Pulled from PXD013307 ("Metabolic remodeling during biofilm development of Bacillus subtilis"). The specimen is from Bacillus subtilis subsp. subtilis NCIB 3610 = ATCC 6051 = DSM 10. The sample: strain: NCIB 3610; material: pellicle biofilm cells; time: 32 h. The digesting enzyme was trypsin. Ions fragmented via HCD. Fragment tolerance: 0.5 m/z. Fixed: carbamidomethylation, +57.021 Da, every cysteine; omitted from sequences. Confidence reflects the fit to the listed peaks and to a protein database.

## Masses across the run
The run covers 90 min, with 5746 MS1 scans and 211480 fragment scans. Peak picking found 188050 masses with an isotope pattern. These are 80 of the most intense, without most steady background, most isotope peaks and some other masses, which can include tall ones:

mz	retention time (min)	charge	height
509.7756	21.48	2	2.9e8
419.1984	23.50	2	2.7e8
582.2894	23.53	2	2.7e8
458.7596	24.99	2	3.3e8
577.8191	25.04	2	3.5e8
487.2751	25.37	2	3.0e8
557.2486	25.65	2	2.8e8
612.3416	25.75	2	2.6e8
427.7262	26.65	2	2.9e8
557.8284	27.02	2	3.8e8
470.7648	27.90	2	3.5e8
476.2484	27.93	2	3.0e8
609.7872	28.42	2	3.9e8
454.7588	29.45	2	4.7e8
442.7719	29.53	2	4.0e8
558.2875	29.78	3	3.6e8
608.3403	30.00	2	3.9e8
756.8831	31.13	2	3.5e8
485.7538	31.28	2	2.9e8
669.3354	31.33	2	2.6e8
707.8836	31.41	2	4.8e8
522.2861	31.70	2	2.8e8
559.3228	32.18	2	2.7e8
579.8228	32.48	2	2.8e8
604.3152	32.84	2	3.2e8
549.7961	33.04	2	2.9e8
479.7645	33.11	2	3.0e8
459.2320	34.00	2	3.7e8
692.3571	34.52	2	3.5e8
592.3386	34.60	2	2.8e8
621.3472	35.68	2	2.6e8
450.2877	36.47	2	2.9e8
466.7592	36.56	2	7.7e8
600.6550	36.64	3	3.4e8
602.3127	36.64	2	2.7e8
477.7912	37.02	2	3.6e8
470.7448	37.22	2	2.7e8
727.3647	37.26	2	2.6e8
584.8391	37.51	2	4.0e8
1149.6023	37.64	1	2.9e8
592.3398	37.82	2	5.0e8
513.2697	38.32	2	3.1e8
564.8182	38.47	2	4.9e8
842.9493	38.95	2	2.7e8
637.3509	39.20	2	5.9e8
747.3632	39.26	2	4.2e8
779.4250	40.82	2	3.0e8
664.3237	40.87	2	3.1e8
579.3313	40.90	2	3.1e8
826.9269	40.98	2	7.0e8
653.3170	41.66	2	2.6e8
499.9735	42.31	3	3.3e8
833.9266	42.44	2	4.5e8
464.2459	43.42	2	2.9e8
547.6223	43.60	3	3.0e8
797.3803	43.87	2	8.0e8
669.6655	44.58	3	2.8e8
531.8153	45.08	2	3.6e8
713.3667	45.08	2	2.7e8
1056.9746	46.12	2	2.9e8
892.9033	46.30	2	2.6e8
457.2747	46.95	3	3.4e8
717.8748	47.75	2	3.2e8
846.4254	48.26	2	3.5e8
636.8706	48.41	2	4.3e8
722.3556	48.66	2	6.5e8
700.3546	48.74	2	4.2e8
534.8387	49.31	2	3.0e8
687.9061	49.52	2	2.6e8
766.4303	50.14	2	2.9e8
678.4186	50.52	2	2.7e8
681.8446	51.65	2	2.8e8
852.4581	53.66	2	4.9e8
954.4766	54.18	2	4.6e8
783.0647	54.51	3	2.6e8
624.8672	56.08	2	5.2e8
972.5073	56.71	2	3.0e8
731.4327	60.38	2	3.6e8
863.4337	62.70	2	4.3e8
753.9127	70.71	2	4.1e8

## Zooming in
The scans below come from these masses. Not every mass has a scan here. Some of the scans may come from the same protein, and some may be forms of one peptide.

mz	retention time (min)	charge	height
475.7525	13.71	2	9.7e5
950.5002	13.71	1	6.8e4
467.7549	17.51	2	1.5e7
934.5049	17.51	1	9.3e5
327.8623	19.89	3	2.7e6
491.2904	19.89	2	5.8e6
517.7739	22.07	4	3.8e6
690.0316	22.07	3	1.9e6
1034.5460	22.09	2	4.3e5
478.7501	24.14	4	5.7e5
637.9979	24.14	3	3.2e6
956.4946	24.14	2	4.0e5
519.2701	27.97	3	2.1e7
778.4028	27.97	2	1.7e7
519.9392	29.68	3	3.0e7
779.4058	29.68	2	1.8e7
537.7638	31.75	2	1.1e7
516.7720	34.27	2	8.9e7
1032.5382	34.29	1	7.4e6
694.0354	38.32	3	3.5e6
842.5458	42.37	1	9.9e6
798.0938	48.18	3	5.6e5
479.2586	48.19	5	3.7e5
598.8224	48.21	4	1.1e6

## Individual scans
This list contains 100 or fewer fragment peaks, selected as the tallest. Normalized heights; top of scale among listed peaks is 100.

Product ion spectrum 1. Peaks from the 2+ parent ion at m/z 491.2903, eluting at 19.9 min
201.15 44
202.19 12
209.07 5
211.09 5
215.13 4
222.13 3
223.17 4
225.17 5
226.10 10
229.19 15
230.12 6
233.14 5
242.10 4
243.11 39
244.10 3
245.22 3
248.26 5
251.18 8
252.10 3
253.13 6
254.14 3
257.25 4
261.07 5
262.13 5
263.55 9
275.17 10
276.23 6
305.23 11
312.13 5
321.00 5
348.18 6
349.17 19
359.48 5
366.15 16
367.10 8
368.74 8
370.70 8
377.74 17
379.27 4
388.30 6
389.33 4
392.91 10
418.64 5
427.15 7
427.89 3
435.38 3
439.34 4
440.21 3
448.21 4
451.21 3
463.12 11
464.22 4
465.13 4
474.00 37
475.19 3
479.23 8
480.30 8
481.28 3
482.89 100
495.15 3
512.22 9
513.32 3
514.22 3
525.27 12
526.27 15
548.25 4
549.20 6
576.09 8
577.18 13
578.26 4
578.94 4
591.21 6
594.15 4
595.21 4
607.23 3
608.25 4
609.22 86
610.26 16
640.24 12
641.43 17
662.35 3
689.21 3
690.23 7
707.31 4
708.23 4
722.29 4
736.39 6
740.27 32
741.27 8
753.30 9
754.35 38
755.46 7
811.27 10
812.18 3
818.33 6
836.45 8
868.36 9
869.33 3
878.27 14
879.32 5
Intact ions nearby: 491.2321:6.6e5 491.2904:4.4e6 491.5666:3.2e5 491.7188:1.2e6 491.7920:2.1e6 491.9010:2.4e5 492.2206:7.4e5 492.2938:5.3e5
ID: EVLDHLKK - 99%
Source protein: Uncharacterized protein YuaE (yuaE, O32078)
Peak annotations: 275.17 is y(2), 388.30 is y(3), 525.27 is y(4), 640.24 is y(5), 753.30 is y(6), 229.19 is b(2), 594.15 is b(5), 707.31 is b(6), 211.09 is b(2)-H2O, 201.15 is a(2)

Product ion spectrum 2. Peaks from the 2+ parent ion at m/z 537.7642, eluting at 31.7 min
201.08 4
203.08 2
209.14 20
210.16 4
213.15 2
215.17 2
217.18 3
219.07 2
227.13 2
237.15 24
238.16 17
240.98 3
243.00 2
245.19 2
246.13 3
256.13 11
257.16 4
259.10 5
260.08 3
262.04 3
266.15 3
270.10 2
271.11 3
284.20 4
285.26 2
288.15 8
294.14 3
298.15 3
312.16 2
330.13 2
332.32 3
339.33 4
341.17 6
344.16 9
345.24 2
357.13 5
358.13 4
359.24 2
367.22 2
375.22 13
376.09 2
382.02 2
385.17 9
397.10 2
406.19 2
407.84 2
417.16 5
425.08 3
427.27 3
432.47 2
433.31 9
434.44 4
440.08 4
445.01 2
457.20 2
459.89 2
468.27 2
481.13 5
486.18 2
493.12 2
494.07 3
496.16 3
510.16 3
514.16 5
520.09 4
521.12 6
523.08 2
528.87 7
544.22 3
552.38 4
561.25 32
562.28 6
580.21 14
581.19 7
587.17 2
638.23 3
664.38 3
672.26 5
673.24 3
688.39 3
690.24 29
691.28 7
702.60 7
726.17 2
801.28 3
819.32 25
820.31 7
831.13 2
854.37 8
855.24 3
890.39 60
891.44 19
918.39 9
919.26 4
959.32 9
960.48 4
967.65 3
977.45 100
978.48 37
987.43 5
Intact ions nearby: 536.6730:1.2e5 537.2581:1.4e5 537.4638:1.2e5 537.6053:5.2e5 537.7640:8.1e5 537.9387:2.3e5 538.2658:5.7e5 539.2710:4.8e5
ID: PSAEEWSIR - 99%
Source protein: Uncharacterized protein YuaE (yuaE, O32078)
Peak annotations: 288.15 is y(2), 375.22 is y(3), 561.25 is y(4), 690.24 is y(5), 819.32 is y(6), 890.39 is y(7), 977.45 is y(8), 256.13 is b(3), 385.17 is b(4), 514.16 is b(5), 270.10 is y(2)-H2O, 271.11 is y(2)-NH3, 544.22 is y(4)-NH3, 959.32 is y(8)-H2O, 496.16 is b(5)-H2O, 376.09 is y(3) 13C, 562.28 is y(4) 13C, 691.28 is y(5) 13C, 820.31 is y(6) 13C, 891.44 is y(7) 13C, 978.48 is y(8) 13C

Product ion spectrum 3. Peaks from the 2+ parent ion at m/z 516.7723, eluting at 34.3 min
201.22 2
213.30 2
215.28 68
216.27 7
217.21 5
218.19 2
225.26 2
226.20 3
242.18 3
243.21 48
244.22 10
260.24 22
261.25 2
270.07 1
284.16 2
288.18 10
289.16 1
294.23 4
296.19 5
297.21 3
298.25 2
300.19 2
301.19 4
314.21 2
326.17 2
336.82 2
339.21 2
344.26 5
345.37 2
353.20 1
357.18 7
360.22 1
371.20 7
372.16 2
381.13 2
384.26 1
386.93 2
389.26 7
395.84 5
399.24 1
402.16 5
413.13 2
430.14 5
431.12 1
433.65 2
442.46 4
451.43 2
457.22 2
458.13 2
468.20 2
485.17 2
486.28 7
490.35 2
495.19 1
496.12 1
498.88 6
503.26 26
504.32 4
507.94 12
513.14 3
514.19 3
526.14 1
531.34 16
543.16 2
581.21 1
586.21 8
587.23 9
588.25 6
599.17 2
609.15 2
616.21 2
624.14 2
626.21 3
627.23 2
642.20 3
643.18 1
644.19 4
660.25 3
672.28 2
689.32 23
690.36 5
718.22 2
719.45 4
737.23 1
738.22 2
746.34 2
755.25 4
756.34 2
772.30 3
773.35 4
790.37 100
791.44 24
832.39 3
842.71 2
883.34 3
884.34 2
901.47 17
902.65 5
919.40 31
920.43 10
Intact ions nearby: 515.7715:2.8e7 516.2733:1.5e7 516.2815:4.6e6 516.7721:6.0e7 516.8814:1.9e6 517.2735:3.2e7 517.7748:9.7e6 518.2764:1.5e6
ID: LETWNELK - 99%
Source protein: Uncharacterized protein YuaE (yuaE, O32078)
Peak annotations: 260.24 is y(2), 389.26 is y(3), 503.26 is y(4), 689.32 is y(5), 790.37 is y(6), 919.40 is y(7), 243.21 is b(2), 344.26 is b(3), 644.19 is b(5), 242.18 is y(2)-H2O, 371.20 is y(3)-H2O, 486.28 is y(4)-NH3, 772.30 is y(6)-H2O, 901.47 is y(7)-H2O, 326.17 is b(3)-H2O, 626.21 is b(5)-H2O, 755.25 is b(6)-H2O, 215.28 is a(2), 507.94 is parent-H2O++, 504.32 is y(4) 13C, 690.36 is y(5) 13C, 791.44 is y(6) 13C, 902.65 is y(7)-H2O 13C, 920.43 is y(7) 13C

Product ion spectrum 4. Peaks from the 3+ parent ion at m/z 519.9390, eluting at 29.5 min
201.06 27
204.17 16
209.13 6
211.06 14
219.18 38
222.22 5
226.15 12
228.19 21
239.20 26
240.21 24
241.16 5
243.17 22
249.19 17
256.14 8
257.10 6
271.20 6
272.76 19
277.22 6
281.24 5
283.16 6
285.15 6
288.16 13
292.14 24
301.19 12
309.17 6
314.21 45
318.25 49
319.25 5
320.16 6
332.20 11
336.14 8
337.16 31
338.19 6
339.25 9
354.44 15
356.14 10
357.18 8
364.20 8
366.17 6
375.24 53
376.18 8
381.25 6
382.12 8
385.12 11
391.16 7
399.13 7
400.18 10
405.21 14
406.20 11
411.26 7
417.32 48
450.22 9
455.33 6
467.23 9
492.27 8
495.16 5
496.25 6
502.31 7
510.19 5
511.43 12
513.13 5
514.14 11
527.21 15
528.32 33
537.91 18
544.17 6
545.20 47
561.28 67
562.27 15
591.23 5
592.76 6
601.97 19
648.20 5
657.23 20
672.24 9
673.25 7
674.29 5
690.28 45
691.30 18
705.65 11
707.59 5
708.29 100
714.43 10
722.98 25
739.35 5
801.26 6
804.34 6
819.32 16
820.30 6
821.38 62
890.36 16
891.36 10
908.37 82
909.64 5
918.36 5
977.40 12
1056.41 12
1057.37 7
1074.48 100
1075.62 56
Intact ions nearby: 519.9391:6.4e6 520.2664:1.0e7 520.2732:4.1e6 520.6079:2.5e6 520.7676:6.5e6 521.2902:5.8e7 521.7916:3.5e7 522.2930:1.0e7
Compared with scan 2, this peptide measures about 483.28 Da heavier. The peaks in common include that scan's y(2), y(3), y(4), y(5), y(6), y(7) and y(8). Shifted by that mass: that scan's b(3) to 739.35 (b(7) here).
ID: LNQKPSAEEWSIR - 99%
Source protein: Uncharacterized protein YuaE (yuaE, O32078)
Peak annotations: 288.16 is y(2), 375.24 is y(3), 561.28 is y(4), 281.24 is y(4)++, 690.28 is y(5), 819.32 is y(6), 890.36 is y(7), 977.40 is y(8), 1074.48 is y(9), 537.91 is y(9)++, 601.97 is y(10)++, 722.98 is y(12)++, 228.19 is b(2), 356.14 is b(3), 739.35 is b(7), 211.06 is b(2)-NH3, 467.23 is b(4)-NH3, 514.14 is parent-H2O+++, 376.18 is y(3) 13C, 562.27 is y(4) 13C, 691.30 is y(5) 13C, 820.30 is y(6) 13C, 891.36 is y(7) 13C, 1075.62 is y(9) 13C

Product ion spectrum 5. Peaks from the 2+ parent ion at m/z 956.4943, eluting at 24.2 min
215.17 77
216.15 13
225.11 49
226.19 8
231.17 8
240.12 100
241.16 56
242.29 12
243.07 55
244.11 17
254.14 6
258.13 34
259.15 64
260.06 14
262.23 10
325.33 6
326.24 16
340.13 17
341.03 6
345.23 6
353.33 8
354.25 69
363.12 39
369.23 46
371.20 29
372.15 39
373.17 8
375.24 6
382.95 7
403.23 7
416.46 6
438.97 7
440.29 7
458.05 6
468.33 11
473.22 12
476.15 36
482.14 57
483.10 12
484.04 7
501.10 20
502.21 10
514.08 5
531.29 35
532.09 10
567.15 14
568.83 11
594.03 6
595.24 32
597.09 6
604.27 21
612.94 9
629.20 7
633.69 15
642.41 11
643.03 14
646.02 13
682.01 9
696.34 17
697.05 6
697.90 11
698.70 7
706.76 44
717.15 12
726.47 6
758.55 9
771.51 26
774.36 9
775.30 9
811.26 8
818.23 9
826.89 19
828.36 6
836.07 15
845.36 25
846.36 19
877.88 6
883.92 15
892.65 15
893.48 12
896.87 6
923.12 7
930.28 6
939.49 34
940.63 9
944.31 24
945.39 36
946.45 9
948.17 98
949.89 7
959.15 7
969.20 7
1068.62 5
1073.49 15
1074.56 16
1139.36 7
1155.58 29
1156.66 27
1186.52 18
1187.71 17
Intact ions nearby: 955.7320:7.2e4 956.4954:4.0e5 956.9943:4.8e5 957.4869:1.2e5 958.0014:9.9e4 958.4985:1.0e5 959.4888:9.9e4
ID: EIEEKPLEVAQDRNNK - 99%
Source protein: Uncharacterized protein YuaE (yuaE, O32078)
Peak annotations: 375.24 is y(3), 531.29 is y(4), 774.36 is y(6), 845.36 is y(7), 944.31 is y(8), 1073.49 is y(9), 1186.52 is y(10), 642.41 is y(11)++, 706.76 is y(12)++, 243.07 is b(2), 372.15 is b(3), 501.10 is b(4), 828.36 is y(7)-NH3, 225.11 is b(2)-H2O, 215.17 is a(2), 473.22 is a(4), 373.17 is b(3) 13C, 1187.71 is y(10) 13C

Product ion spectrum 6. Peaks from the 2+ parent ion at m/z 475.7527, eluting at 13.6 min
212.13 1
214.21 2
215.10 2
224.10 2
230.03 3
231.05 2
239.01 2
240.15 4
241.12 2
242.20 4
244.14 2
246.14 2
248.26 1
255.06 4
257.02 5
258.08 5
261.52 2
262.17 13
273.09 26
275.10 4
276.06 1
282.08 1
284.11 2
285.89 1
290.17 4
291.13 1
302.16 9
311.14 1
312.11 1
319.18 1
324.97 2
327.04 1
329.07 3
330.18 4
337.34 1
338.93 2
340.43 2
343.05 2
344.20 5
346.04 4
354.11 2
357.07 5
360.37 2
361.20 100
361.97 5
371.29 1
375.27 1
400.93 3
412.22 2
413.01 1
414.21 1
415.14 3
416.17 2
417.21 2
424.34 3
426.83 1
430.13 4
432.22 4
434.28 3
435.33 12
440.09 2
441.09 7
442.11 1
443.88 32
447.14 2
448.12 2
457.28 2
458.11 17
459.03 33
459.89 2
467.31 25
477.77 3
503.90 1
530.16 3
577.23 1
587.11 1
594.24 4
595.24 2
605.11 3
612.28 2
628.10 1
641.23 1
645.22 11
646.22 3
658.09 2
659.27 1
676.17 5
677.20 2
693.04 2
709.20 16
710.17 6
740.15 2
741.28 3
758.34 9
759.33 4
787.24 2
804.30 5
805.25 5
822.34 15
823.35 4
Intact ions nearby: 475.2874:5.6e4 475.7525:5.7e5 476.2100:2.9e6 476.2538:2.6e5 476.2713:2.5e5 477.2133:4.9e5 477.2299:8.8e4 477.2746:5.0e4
ID: KIDM[Oxidation]TAQK - 99%
Source protein: Uncharacterized protein YuaE (yuaE, O32078)
Peak annotations: 275.10 is y(2), 447.14 is y(4), 594.24 is y(5), 709.20 is y(6), 822.34 is y(7), 242.20 is b(2), 357.07 is b(3), 605.11 is b(5), 676.17 is b(6), 257.02 is y(2)-H2O, 258.08 is y(2)-NH3, 430.13 is y(4)-NH3, 787.24 is b(7)-NH3, 595.24 is y(5) 13C, 677.20 is b(6) 13C, 710.17 is y(6) 13C, 823.35 is y(7) 13C

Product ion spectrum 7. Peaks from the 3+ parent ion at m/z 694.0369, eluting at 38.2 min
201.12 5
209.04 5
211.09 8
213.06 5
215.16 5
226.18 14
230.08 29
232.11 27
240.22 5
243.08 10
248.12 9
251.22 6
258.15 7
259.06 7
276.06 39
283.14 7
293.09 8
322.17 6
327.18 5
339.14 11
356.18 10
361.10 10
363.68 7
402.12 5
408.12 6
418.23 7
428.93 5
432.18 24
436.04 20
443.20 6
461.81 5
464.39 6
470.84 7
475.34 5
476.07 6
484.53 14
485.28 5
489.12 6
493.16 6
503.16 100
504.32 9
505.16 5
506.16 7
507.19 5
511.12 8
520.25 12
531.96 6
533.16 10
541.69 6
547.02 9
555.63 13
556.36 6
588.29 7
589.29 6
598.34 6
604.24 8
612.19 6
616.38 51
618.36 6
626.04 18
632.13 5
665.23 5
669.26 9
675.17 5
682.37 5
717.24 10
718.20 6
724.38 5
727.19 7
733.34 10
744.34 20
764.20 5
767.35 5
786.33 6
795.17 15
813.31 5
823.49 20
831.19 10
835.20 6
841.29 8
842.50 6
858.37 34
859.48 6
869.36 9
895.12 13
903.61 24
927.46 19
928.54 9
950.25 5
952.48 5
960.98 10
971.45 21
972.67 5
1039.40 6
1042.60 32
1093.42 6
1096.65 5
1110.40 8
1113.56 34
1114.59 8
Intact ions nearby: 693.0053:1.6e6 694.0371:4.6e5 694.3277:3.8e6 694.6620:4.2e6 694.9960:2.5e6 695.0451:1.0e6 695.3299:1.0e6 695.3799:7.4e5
ID: DAPIKEIEEKPLEVAQDR - 75%
Source protein: Uncharacterized protein YuaE (yuaE, O32078), if the peptide is right
Peak annotations: 418.23 is y(3), 489.12 is y(4), 588.29 is y(5), 717.24 is y(6), 927.46 is y(8), 767.35 is b(7), 626.04 is b(11)++, 928.54 is y(8) 13C

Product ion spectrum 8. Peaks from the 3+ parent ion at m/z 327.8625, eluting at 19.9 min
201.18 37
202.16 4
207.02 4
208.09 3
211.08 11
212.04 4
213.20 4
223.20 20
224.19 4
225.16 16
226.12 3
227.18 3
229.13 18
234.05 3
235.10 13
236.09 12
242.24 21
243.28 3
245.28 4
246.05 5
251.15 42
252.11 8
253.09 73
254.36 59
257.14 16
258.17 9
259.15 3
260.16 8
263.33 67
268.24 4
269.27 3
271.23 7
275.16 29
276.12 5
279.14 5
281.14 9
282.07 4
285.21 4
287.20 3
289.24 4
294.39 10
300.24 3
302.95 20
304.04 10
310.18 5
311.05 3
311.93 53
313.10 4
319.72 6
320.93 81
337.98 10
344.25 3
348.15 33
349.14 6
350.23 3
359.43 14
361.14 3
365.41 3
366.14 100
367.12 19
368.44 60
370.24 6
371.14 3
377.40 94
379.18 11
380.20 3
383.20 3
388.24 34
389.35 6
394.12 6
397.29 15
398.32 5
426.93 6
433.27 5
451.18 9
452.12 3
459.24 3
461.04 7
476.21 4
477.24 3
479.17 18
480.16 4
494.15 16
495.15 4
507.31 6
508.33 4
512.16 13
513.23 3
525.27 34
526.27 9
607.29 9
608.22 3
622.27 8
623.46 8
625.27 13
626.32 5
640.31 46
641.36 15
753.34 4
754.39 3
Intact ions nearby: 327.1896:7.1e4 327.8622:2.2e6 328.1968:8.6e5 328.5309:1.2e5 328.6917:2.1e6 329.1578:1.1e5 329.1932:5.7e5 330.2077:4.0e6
Same neutral mass as scan 1, at another charge and at about the same time. The peaks in common include that scan's y(2), y(3), y(4), y(5) and y(6).
ID: EVLDHLKK - 99%
Source protein: Uncharacterized protein YuaE (yuaE, O32078)
Peak annotations: 275.16 is y(2), 388.24 is y(3), 525.27 is y(4), 263.33 is y(4)++, 640.31 is y(5), 320.93 is y(5)++, 753.34 is y(6), 377.40 is y(6)++, 257.14 is y(2)-H2O, 211.08 is b(2)-H2O, 201.18 is a(2), 229.13 is b(2) or b(4)++, 389.35 is y(3) 13C, 526.27 is y(4) 13C, 641.36 is y(5) 13C

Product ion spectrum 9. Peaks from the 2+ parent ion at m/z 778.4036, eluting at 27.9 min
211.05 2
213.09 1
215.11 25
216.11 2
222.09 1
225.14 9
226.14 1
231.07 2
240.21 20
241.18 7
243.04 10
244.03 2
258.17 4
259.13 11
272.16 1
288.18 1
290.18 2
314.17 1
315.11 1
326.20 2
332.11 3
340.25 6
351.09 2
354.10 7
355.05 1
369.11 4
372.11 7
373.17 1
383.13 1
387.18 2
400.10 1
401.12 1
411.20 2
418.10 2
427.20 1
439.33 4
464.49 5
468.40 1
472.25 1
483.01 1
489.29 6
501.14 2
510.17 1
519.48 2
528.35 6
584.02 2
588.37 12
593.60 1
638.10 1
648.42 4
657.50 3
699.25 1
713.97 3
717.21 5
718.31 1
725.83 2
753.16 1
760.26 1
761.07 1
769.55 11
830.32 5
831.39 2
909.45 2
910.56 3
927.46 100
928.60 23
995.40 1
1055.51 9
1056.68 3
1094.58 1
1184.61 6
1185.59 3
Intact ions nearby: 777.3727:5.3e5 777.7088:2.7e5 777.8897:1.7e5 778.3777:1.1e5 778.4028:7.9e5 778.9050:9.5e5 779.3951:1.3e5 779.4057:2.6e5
Compared with scan 5, the neutral mass is about 356.18 Da lighter. Shared peaks include that scan's b(2), b(3) and b(4). Moved by the same mass, divided by the ion's charge: that scan's y(7) to 489.29 (y(4) here), y(8) to 588.37 (y(5) here), y(9) to 717.21 (y(6) here), y(10) to 830.32 (y(7) here), y(12)++ to 528.35 (y(9)++ here).
ID: EIEEKPLEVAQDR - 99%
Source protein: Uncharacterized protein YuaE (yuaE, O32078)
Peak annotations: 489.29 is y(4), 588.37 is y(5), 717.21 is y(6), 830.32 is y(7), 927.46 is y(8), 1055.51 is y(9), 528.35 is y(9)++, 1184.61 is y(10), 657.50 is y(11)++, 713.97 is y(12)++, 243.04 is b(2), 372.11 is b(3), 501.14 is b(4), 910.56 is y(8)-NH3, 648.42 is y(11)-H2O++, 225.14 is b(2)-H2O, 354.10 is b(3)-H2O, 215.11 is a(2), 769.55 is parent-H2O++, 355.05 is b(3)-H2O 13C, 373.17 is b(3) 13C, 718.31 is y(6) 13C, 831.39 is y(7) 13C, 928.60 is y(8) 13C, 1056.68 is y(9) 13C, 1185.59 is y(10) 13C

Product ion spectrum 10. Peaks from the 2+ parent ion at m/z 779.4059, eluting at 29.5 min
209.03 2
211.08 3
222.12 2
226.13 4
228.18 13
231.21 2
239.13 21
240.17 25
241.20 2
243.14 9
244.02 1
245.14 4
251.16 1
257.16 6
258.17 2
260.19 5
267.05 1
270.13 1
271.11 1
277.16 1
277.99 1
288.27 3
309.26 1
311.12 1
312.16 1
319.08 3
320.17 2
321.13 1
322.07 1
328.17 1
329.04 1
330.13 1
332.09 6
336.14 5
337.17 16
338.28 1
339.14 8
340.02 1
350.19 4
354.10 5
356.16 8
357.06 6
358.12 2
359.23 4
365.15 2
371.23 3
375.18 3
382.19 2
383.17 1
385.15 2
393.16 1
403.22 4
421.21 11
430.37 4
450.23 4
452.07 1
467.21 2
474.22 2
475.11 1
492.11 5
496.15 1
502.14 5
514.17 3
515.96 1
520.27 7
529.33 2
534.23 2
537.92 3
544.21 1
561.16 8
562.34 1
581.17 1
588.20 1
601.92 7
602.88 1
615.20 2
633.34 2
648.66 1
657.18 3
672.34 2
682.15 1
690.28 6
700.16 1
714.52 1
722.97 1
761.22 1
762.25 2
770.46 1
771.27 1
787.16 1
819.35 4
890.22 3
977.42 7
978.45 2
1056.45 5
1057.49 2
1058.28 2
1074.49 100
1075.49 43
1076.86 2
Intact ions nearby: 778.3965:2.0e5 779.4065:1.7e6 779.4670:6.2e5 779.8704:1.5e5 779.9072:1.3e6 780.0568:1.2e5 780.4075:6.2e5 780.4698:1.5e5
The same neutral mass as scan 4, at another charge and at about the same time. Shared peaks include that scan's y(3), y(4), y(5), y(6), y(8), y(9), y(9)++ and y(10)++.
ID: LNQKPSAEEWSIR - 99%
Source protein: Uncharacterized protein YuaE (yuaE, O32078)
Peak annotations: 288.27 is y(2), 375.18 is y(3), 561.16 is y(4), 690.28 is y(5), 819.35 is y(6), 977.42 is y(8), 1074.49 is y(9), 537.92 is y(9)++, 601.92 is y(10)++, 228.18 is b(2), 356.16 is b(3), 672.34 is y(5)-H2O, 1056.45 is y(9)-H2O, 211.08 is b(2)-NH3, 339.14 is b(3)-NH3, 562.34 is y(4) 13C, 978.45 is y(8) 13C, 1075.49 is y(9) 13C

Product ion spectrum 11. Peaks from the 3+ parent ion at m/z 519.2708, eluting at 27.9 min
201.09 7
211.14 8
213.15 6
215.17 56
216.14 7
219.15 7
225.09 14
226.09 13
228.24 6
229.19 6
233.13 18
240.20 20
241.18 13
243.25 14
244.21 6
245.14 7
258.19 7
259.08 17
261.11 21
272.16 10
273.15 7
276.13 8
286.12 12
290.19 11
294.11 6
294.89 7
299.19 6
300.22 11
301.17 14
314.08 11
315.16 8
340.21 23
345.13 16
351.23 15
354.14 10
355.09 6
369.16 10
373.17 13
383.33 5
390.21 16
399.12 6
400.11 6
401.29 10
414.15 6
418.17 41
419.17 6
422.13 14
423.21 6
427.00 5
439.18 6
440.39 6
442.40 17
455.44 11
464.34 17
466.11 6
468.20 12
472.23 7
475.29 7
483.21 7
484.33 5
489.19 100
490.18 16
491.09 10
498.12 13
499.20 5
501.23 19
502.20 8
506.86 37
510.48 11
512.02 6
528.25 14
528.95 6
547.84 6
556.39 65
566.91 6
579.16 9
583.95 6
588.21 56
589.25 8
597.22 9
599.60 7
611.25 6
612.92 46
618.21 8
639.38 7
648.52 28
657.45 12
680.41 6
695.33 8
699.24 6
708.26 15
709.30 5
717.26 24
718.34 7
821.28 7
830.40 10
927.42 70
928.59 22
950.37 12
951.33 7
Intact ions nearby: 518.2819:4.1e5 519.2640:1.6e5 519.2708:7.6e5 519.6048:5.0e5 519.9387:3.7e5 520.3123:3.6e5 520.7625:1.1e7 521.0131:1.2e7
Same neutral mass as scan 9, at another charge and at about the same time. Shared peaks include that scan's b(4), y(4), y(5), y(6), y(7), y(8), y(9)++ and y(11)++.
ID: EIEEKPLEVAQDR - 99%
Source protein: Uncharacterized protein YuaE (yuaE, O32078)
Peak annotations: 290.19 is y(2), 418.17 is y(3), 489.19 is y(4), 588.21 is y(5), 717.26 is y(6), 830.40 is y(7), 927.42 is y(8), 464.34 is y(8)++, 528.25 is y(9)++, 657.45 is y(11)++, 501.23 is b(4), 400.11 is y(3)-H2O, 225.09 is b(2)-H2O, 354.14 is b(3)-H2O, 611.25 is b(5)-H2O, 708.26 is b(6)-H2O, 215.17 is a(2), 419.17 is y(3) 13C, 490.18 is y(4) 13C, 502.20 is b(4) 13C, 589.25 is y(5) 13C, 718.34 is y(6) 13C, 928.59 is y(8) 13C

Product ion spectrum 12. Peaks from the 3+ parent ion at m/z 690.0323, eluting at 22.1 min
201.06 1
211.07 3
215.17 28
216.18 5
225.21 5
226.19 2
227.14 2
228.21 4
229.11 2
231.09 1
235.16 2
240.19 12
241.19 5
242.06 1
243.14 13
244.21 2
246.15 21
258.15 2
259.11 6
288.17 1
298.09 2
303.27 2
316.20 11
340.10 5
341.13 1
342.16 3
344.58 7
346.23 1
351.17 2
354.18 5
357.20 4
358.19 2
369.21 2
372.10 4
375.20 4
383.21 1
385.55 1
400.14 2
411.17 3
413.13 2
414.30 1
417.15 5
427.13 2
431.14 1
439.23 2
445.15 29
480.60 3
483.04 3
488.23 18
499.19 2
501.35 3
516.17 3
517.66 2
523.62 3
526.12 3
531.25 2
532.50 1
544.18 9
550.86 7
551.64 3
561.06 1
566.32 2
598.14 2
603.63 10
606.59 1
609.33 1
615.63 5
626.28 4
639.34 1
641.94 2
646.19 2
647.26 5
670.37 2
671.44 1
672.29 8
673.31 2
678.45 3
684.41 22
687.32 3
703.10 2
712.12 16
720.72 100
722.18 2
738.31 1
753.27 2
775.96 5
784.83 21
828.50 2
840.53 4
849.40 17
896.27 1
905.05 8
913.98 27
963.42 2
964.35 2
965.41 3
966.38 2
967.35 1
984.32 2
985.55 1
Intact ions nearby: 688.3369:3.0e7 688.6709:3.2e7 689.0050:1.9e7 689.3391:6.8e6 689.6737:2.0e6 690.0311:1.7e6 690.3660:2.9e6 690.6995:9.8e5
Against scan 5, this peptide measures about 156.10 Da heavier. Shared peaks include that scan's b(2) and b(3). Shifted by that mass, divided by the ion's charge: that scan's y(4) to 687.32 (y(5) here), y(11)++ to 720.72 (y(12)++ here), y(12)++ to 784.83 (y(13)++ here).
ID: EIEEKPLEVAQDRNNKR - 99%
Source protein: Uncharacterized protein YuaE (yuaE, O32078)
Peak annotations: 303.27 is y(2), 417.15 is y(3), 687.32 is y(5), 550.86 is y(9)++, 720.72 is y(12)++, 784.83 is y(13)++, 849.40 is y(14)++, 243.14 is b(2), 372.10 is b(3), 225.21 is b(2)-H2O, 354.18 is b(3)-H2O, 215.17 is a(2), 684.41 is parent-H2O+++

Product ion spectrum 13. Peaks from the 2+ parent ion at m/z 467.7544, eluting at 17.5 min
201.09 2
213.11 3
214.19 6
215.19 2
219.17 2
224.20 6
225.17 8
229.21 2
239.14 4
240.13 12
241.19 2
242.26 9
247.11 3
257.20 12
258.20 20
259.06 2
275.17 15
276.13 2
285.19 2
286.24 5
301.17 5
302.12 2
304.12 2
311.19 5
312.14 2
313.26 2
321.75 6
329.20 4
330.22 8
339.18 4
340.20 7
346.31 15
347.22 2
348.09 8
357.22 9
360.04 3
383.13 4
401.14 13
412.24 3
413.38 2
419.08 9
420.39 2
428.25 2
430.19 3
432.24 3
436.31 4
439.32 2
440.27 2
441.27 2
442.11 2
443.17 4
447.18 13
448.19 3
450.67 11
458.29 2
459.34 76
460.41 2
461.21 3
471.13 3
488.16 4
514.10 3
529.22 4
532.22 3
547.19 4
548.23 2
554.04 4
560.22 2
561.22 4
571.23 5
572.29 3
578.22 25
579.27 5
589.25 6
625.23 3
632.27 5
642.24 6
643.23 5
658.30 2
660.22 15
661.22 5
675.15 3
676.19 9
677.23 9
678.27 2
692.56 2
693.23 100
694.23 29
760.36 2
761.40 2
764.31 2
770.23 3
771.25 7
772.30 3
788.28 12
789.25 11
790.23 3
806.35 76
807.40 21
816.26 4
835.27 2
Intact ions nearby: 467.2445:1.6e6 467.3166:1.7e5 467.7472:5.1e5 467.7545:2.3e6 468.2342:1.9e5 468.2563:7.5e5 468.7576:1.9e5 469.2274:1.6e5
Against scan 6, this peptide measures about 16.00 Da lighter. Recurring here: that scan's b(2), b(3), y(2) and y(4). Moved by the same mass: that scan's b(5) to 589.25, b(6) to 660.22, y(5) to 578.22, y(6) to 693.23, y(7) to 806.35.
ID: KIDMTAQK - 99%
Source protein: Uncharacterized protein YuaE (yuaE, O32078)
Peak annotations: 275.17 is y(2), 346.31 is y(3), 447.18 is y(4), 578.22 is y(5), 693.23 is y(6), 806.35 is y(7), 242.26 is b(2), 357.22 is b(3), 488.16 is b(4), 589.25 is b(5), 660.22 is b(6), 788.28 is b(7), 257.20 is y(2)-H2O, 258.20 is y(2)-NH3, 560.22 is y(5)-H2O, 676.19 is y(6)-NH3, 225.17 is b(2)-NH3, 339.18 is b(3)-H2O, 340.20 is b(3)-NH3, 471.13 is b(4)-NH3, 571.23 is b(5)-H2O, 642.24 is b(6)-H2O, 214.19 is a(2), 448.19 is y(4) 13C, 579.27 is y(5) 13C, 661.22 is b(6) 13C, 694.23 is y(6) 13C, 807.40 is y(7) 13C

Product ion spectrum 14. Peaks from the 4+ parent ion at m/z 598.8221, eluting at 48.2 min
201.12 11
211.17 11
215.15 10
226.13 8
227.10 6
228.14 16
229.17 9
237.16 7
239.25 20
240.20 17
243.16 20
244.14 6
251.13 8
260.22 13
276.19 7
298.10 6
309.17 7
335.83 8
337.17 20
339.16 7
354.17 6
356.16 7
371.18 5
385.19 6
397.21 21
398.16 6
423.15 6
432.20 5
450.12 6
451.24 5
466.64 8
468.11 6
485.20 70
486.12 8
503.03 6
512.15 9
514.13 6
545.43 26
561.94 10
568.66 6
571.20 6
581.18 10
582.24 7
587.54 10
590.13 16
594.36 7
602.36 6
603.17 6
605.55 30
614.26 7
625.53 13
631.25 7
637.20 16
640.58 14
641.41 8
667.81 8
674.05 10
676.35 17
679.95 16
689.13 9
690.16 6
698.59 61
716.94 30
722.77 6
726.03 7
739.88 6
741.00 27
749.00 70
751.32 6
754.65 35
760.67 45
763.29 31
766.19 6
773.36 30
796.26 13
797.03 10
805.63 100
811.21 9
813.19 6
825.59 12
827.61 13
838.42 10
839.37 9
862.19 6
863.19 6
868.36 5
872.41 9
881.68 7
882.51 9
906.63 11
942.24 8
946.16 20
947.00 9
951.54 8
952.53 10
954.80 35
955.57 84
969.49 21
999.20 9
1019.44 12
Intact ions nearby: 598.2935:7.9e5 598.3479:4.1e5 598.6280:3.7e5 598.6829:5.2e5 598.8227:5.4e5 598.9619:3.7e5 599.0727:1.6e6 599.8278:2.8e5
Against scan 10, the neutral mass is about 834.46 Da heavier. Recurring here: scan 10's b(2) and b(3). Shifted by that mass, divided by the ion's charge: scan 10's y(9)++ to 954.80 (y(16)++ here), y(10)++ to 1019.44 (y(17)++ here).
ID: LNQKPSAEEWSIREVLDHLK - 99%
Source protein: Uncharacterized protein YuaE (yuaE, O32078)
Peak annotations: 260.22 is y(2), 397.21 is y(3), 512.15 is y(4), 625.53 is y(5), 561.94 is y(9)++, 605.55 is y(10)++, 698.59 is y(11)++, 763.29 is y(12)++, 827.61 is y(13)++, 906.63 is y(15)++, 954.80 is y(16)++, 637.20 is y(16)+++, 1019.44 is y(17)++, 679.95 is y(17)+++, 760.67 is y(19)+++, 228.14 is b(2), 356.16 is b(3), 581.18 is b(5), 868.36 is b(8), 211.17 is b(2)-NH3, 339.16 is b(3)-NH3, 398.16 is y(3) 13C

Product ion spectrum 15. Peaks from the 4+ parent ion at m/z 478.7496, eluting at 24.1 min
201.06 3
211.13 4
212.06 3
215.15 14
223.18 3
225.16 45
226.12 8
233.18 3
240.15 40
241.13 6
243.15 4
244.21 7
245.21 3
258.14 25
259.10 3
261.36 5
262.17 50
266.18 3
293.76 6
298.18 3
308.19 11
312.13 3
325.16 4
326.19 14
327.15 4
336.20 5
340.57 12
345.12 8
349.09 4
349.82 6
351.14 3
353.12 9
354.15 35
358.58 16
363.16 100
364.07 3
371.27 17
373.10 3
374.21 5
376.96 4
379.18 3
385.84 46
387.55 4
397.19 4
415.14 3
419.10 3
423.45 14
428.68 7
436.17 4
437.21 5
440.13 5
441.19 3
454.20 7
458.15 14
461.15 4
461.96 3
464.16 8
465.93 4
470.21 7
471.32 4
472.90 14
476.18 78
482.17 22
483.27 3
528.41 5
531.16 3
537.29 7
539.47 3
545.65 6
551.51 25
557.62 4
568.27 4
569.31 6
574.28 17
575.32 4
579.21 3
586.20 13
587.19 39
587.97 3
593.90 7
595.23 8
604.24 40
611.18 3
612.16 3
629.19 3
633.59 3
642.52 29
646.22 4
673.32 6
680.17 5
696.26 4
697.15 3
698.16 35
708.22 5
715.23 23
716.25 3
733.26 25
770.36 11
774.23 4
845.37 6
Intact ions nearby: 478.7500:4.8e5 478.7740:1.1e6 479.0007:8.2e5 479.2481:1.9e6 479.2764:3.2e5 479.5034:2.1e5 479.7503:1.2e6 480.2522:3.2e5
ID: EIEEKPLEVAQDRNNK - 99%
Source protein: Uncharacterized protein YuaE (yuaE, O32078)
Peak annotations: 845.37 is y(7), 423.45 is y(7)++, 472.90 is y(8)++, 358.58 is y(9)+++, 642.52 is y(11)++, 225.16 is b(2)-H2O, 354.15 is b(3)-H2O, 215.15 is a(2), 551.51 is b(14)+++ or y(14)-H2O+++

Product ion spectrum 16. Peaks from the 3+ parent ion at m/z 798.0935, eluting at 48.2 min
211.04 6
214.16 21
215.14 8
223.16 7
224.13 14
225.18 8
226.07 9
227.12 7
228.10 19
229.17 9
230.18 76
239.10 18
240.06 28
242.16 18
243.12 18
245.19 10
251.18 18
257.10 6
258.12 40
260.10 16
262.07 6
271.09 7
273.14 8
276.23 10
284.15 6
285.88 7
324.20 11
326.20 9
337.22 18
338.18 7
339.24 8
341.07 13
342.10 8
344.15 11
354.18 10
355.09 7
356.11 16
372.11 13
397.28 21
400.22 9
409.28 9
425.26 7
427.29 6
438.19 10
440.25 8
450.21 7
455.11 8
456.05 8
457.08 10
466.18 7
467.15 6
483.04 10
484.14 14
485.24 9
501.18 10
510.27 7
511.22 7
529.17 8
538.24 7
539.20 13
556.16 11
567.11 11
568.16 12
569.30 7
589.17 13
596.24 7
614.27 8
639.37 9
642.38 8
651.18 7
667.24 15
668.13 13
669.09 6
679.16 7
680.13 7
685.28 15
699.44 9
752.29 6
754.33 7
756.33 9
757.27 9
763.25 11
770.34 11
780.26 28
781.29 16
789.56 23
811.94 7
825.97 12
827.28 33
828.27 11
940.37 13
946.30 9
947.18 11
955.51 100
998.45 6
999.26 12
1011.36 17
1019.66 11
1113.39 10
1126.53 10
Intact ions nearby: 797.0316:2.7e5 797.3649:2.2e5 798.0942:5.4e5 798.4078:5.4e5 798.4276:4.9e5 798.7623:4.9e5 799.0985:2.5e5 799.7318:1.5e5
Same neutral mass as scan 14, at another charge and at about the same time. The peaks in common include that scan's b(2), b(3), y(2), y(3) and y(13)++.
ID: LNQKPSAEEWSIREVLDHLK - 98%
Source protein: Uncharacterized protein YuaE (yuaE, O32078)
Peak annotations: 260.10 is y(2), 397.28 is y(3), 427.29 is y(7)++, 827.28 is y(13)++, 228.10 is b(2), 356.11 is b(3), 484.14 is b(4), 770.34 is b(13)++, 998.45 is b(17)++, 211.04 is b(2)-NH3, 651.18 is b(6)-NH3, 243.12 is y(2)-NH3 or b(4)++

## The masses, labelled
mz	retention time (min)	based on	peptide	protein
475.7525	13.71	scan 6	KIDM[Oxidation]TAQK	yuaE
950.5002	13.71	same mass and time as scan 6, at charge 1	KIDM[Oxidation]TAQK	yuaE
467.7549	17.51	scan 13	KIDMTAQK	yuaE
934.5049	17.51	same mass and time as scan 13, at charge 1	KIDMTAQK	yuaE
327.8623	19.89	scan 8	EVLDHLKK	yuaE
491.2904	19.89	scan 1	EVLDHLKK	yuaE
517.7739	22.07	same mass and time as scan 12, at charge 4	EIEEKPLEVAQDRNNKR	yuaE
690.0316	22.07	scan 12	EIEEKPLEVAQDRNNKR	yuaE
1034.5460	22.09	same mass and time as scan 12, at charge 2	EIEEKPLEVAQDRNNKR	yuaE
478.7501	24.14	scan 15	EIEEKPLEVAQDRNNK	yuaE
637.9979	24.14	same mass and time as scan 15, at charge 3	EIEEKPLEVAQDRNNK	yuaE
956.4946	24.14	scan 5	EIEEKPLEVAQDRNNK	yuaE
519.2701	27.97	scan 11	EIEEKPLEVAQDR	yuaE
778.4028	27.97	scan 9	EIEEKPLEVAQDR	yuaE
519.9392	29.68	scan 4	LNQKPSAEEWSIR	yuaE
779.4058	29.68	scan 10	LNQKPSAEEWSIR	yuaE
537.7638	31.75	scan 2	PSAEEWSIR	yuaE
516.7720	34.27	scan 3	LETWNELK	yuaE
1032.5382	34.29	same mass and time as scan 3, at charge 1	LETWNELK	yuaE
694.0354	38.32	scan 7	DAPIKEIEEKPLEVAQDR (uncertain)	yuaE, if the peptide is right
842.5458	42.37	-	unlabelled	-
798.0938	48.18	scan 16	LNQKPSAEEWSIREVLDHLK	yuaE
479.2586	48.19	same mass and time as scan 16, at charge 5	LNQKPSAEEWSIREVLDHLK	yuaE
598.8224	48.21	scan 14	LNQKPSAEEWSIREVLDHLK	yuaE

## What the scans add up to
- Scans 1, 2, 3, 4, 5, 6, 8, 9, 10, 11, 12, 13, 14, 15 and 16: 9 peptides of Uncharacterized protein YuaE (yuaE, O32078). These scans cover residues 9-16, 23-50 and 63-79 of its 162 residues. Scan 7 may belong here too.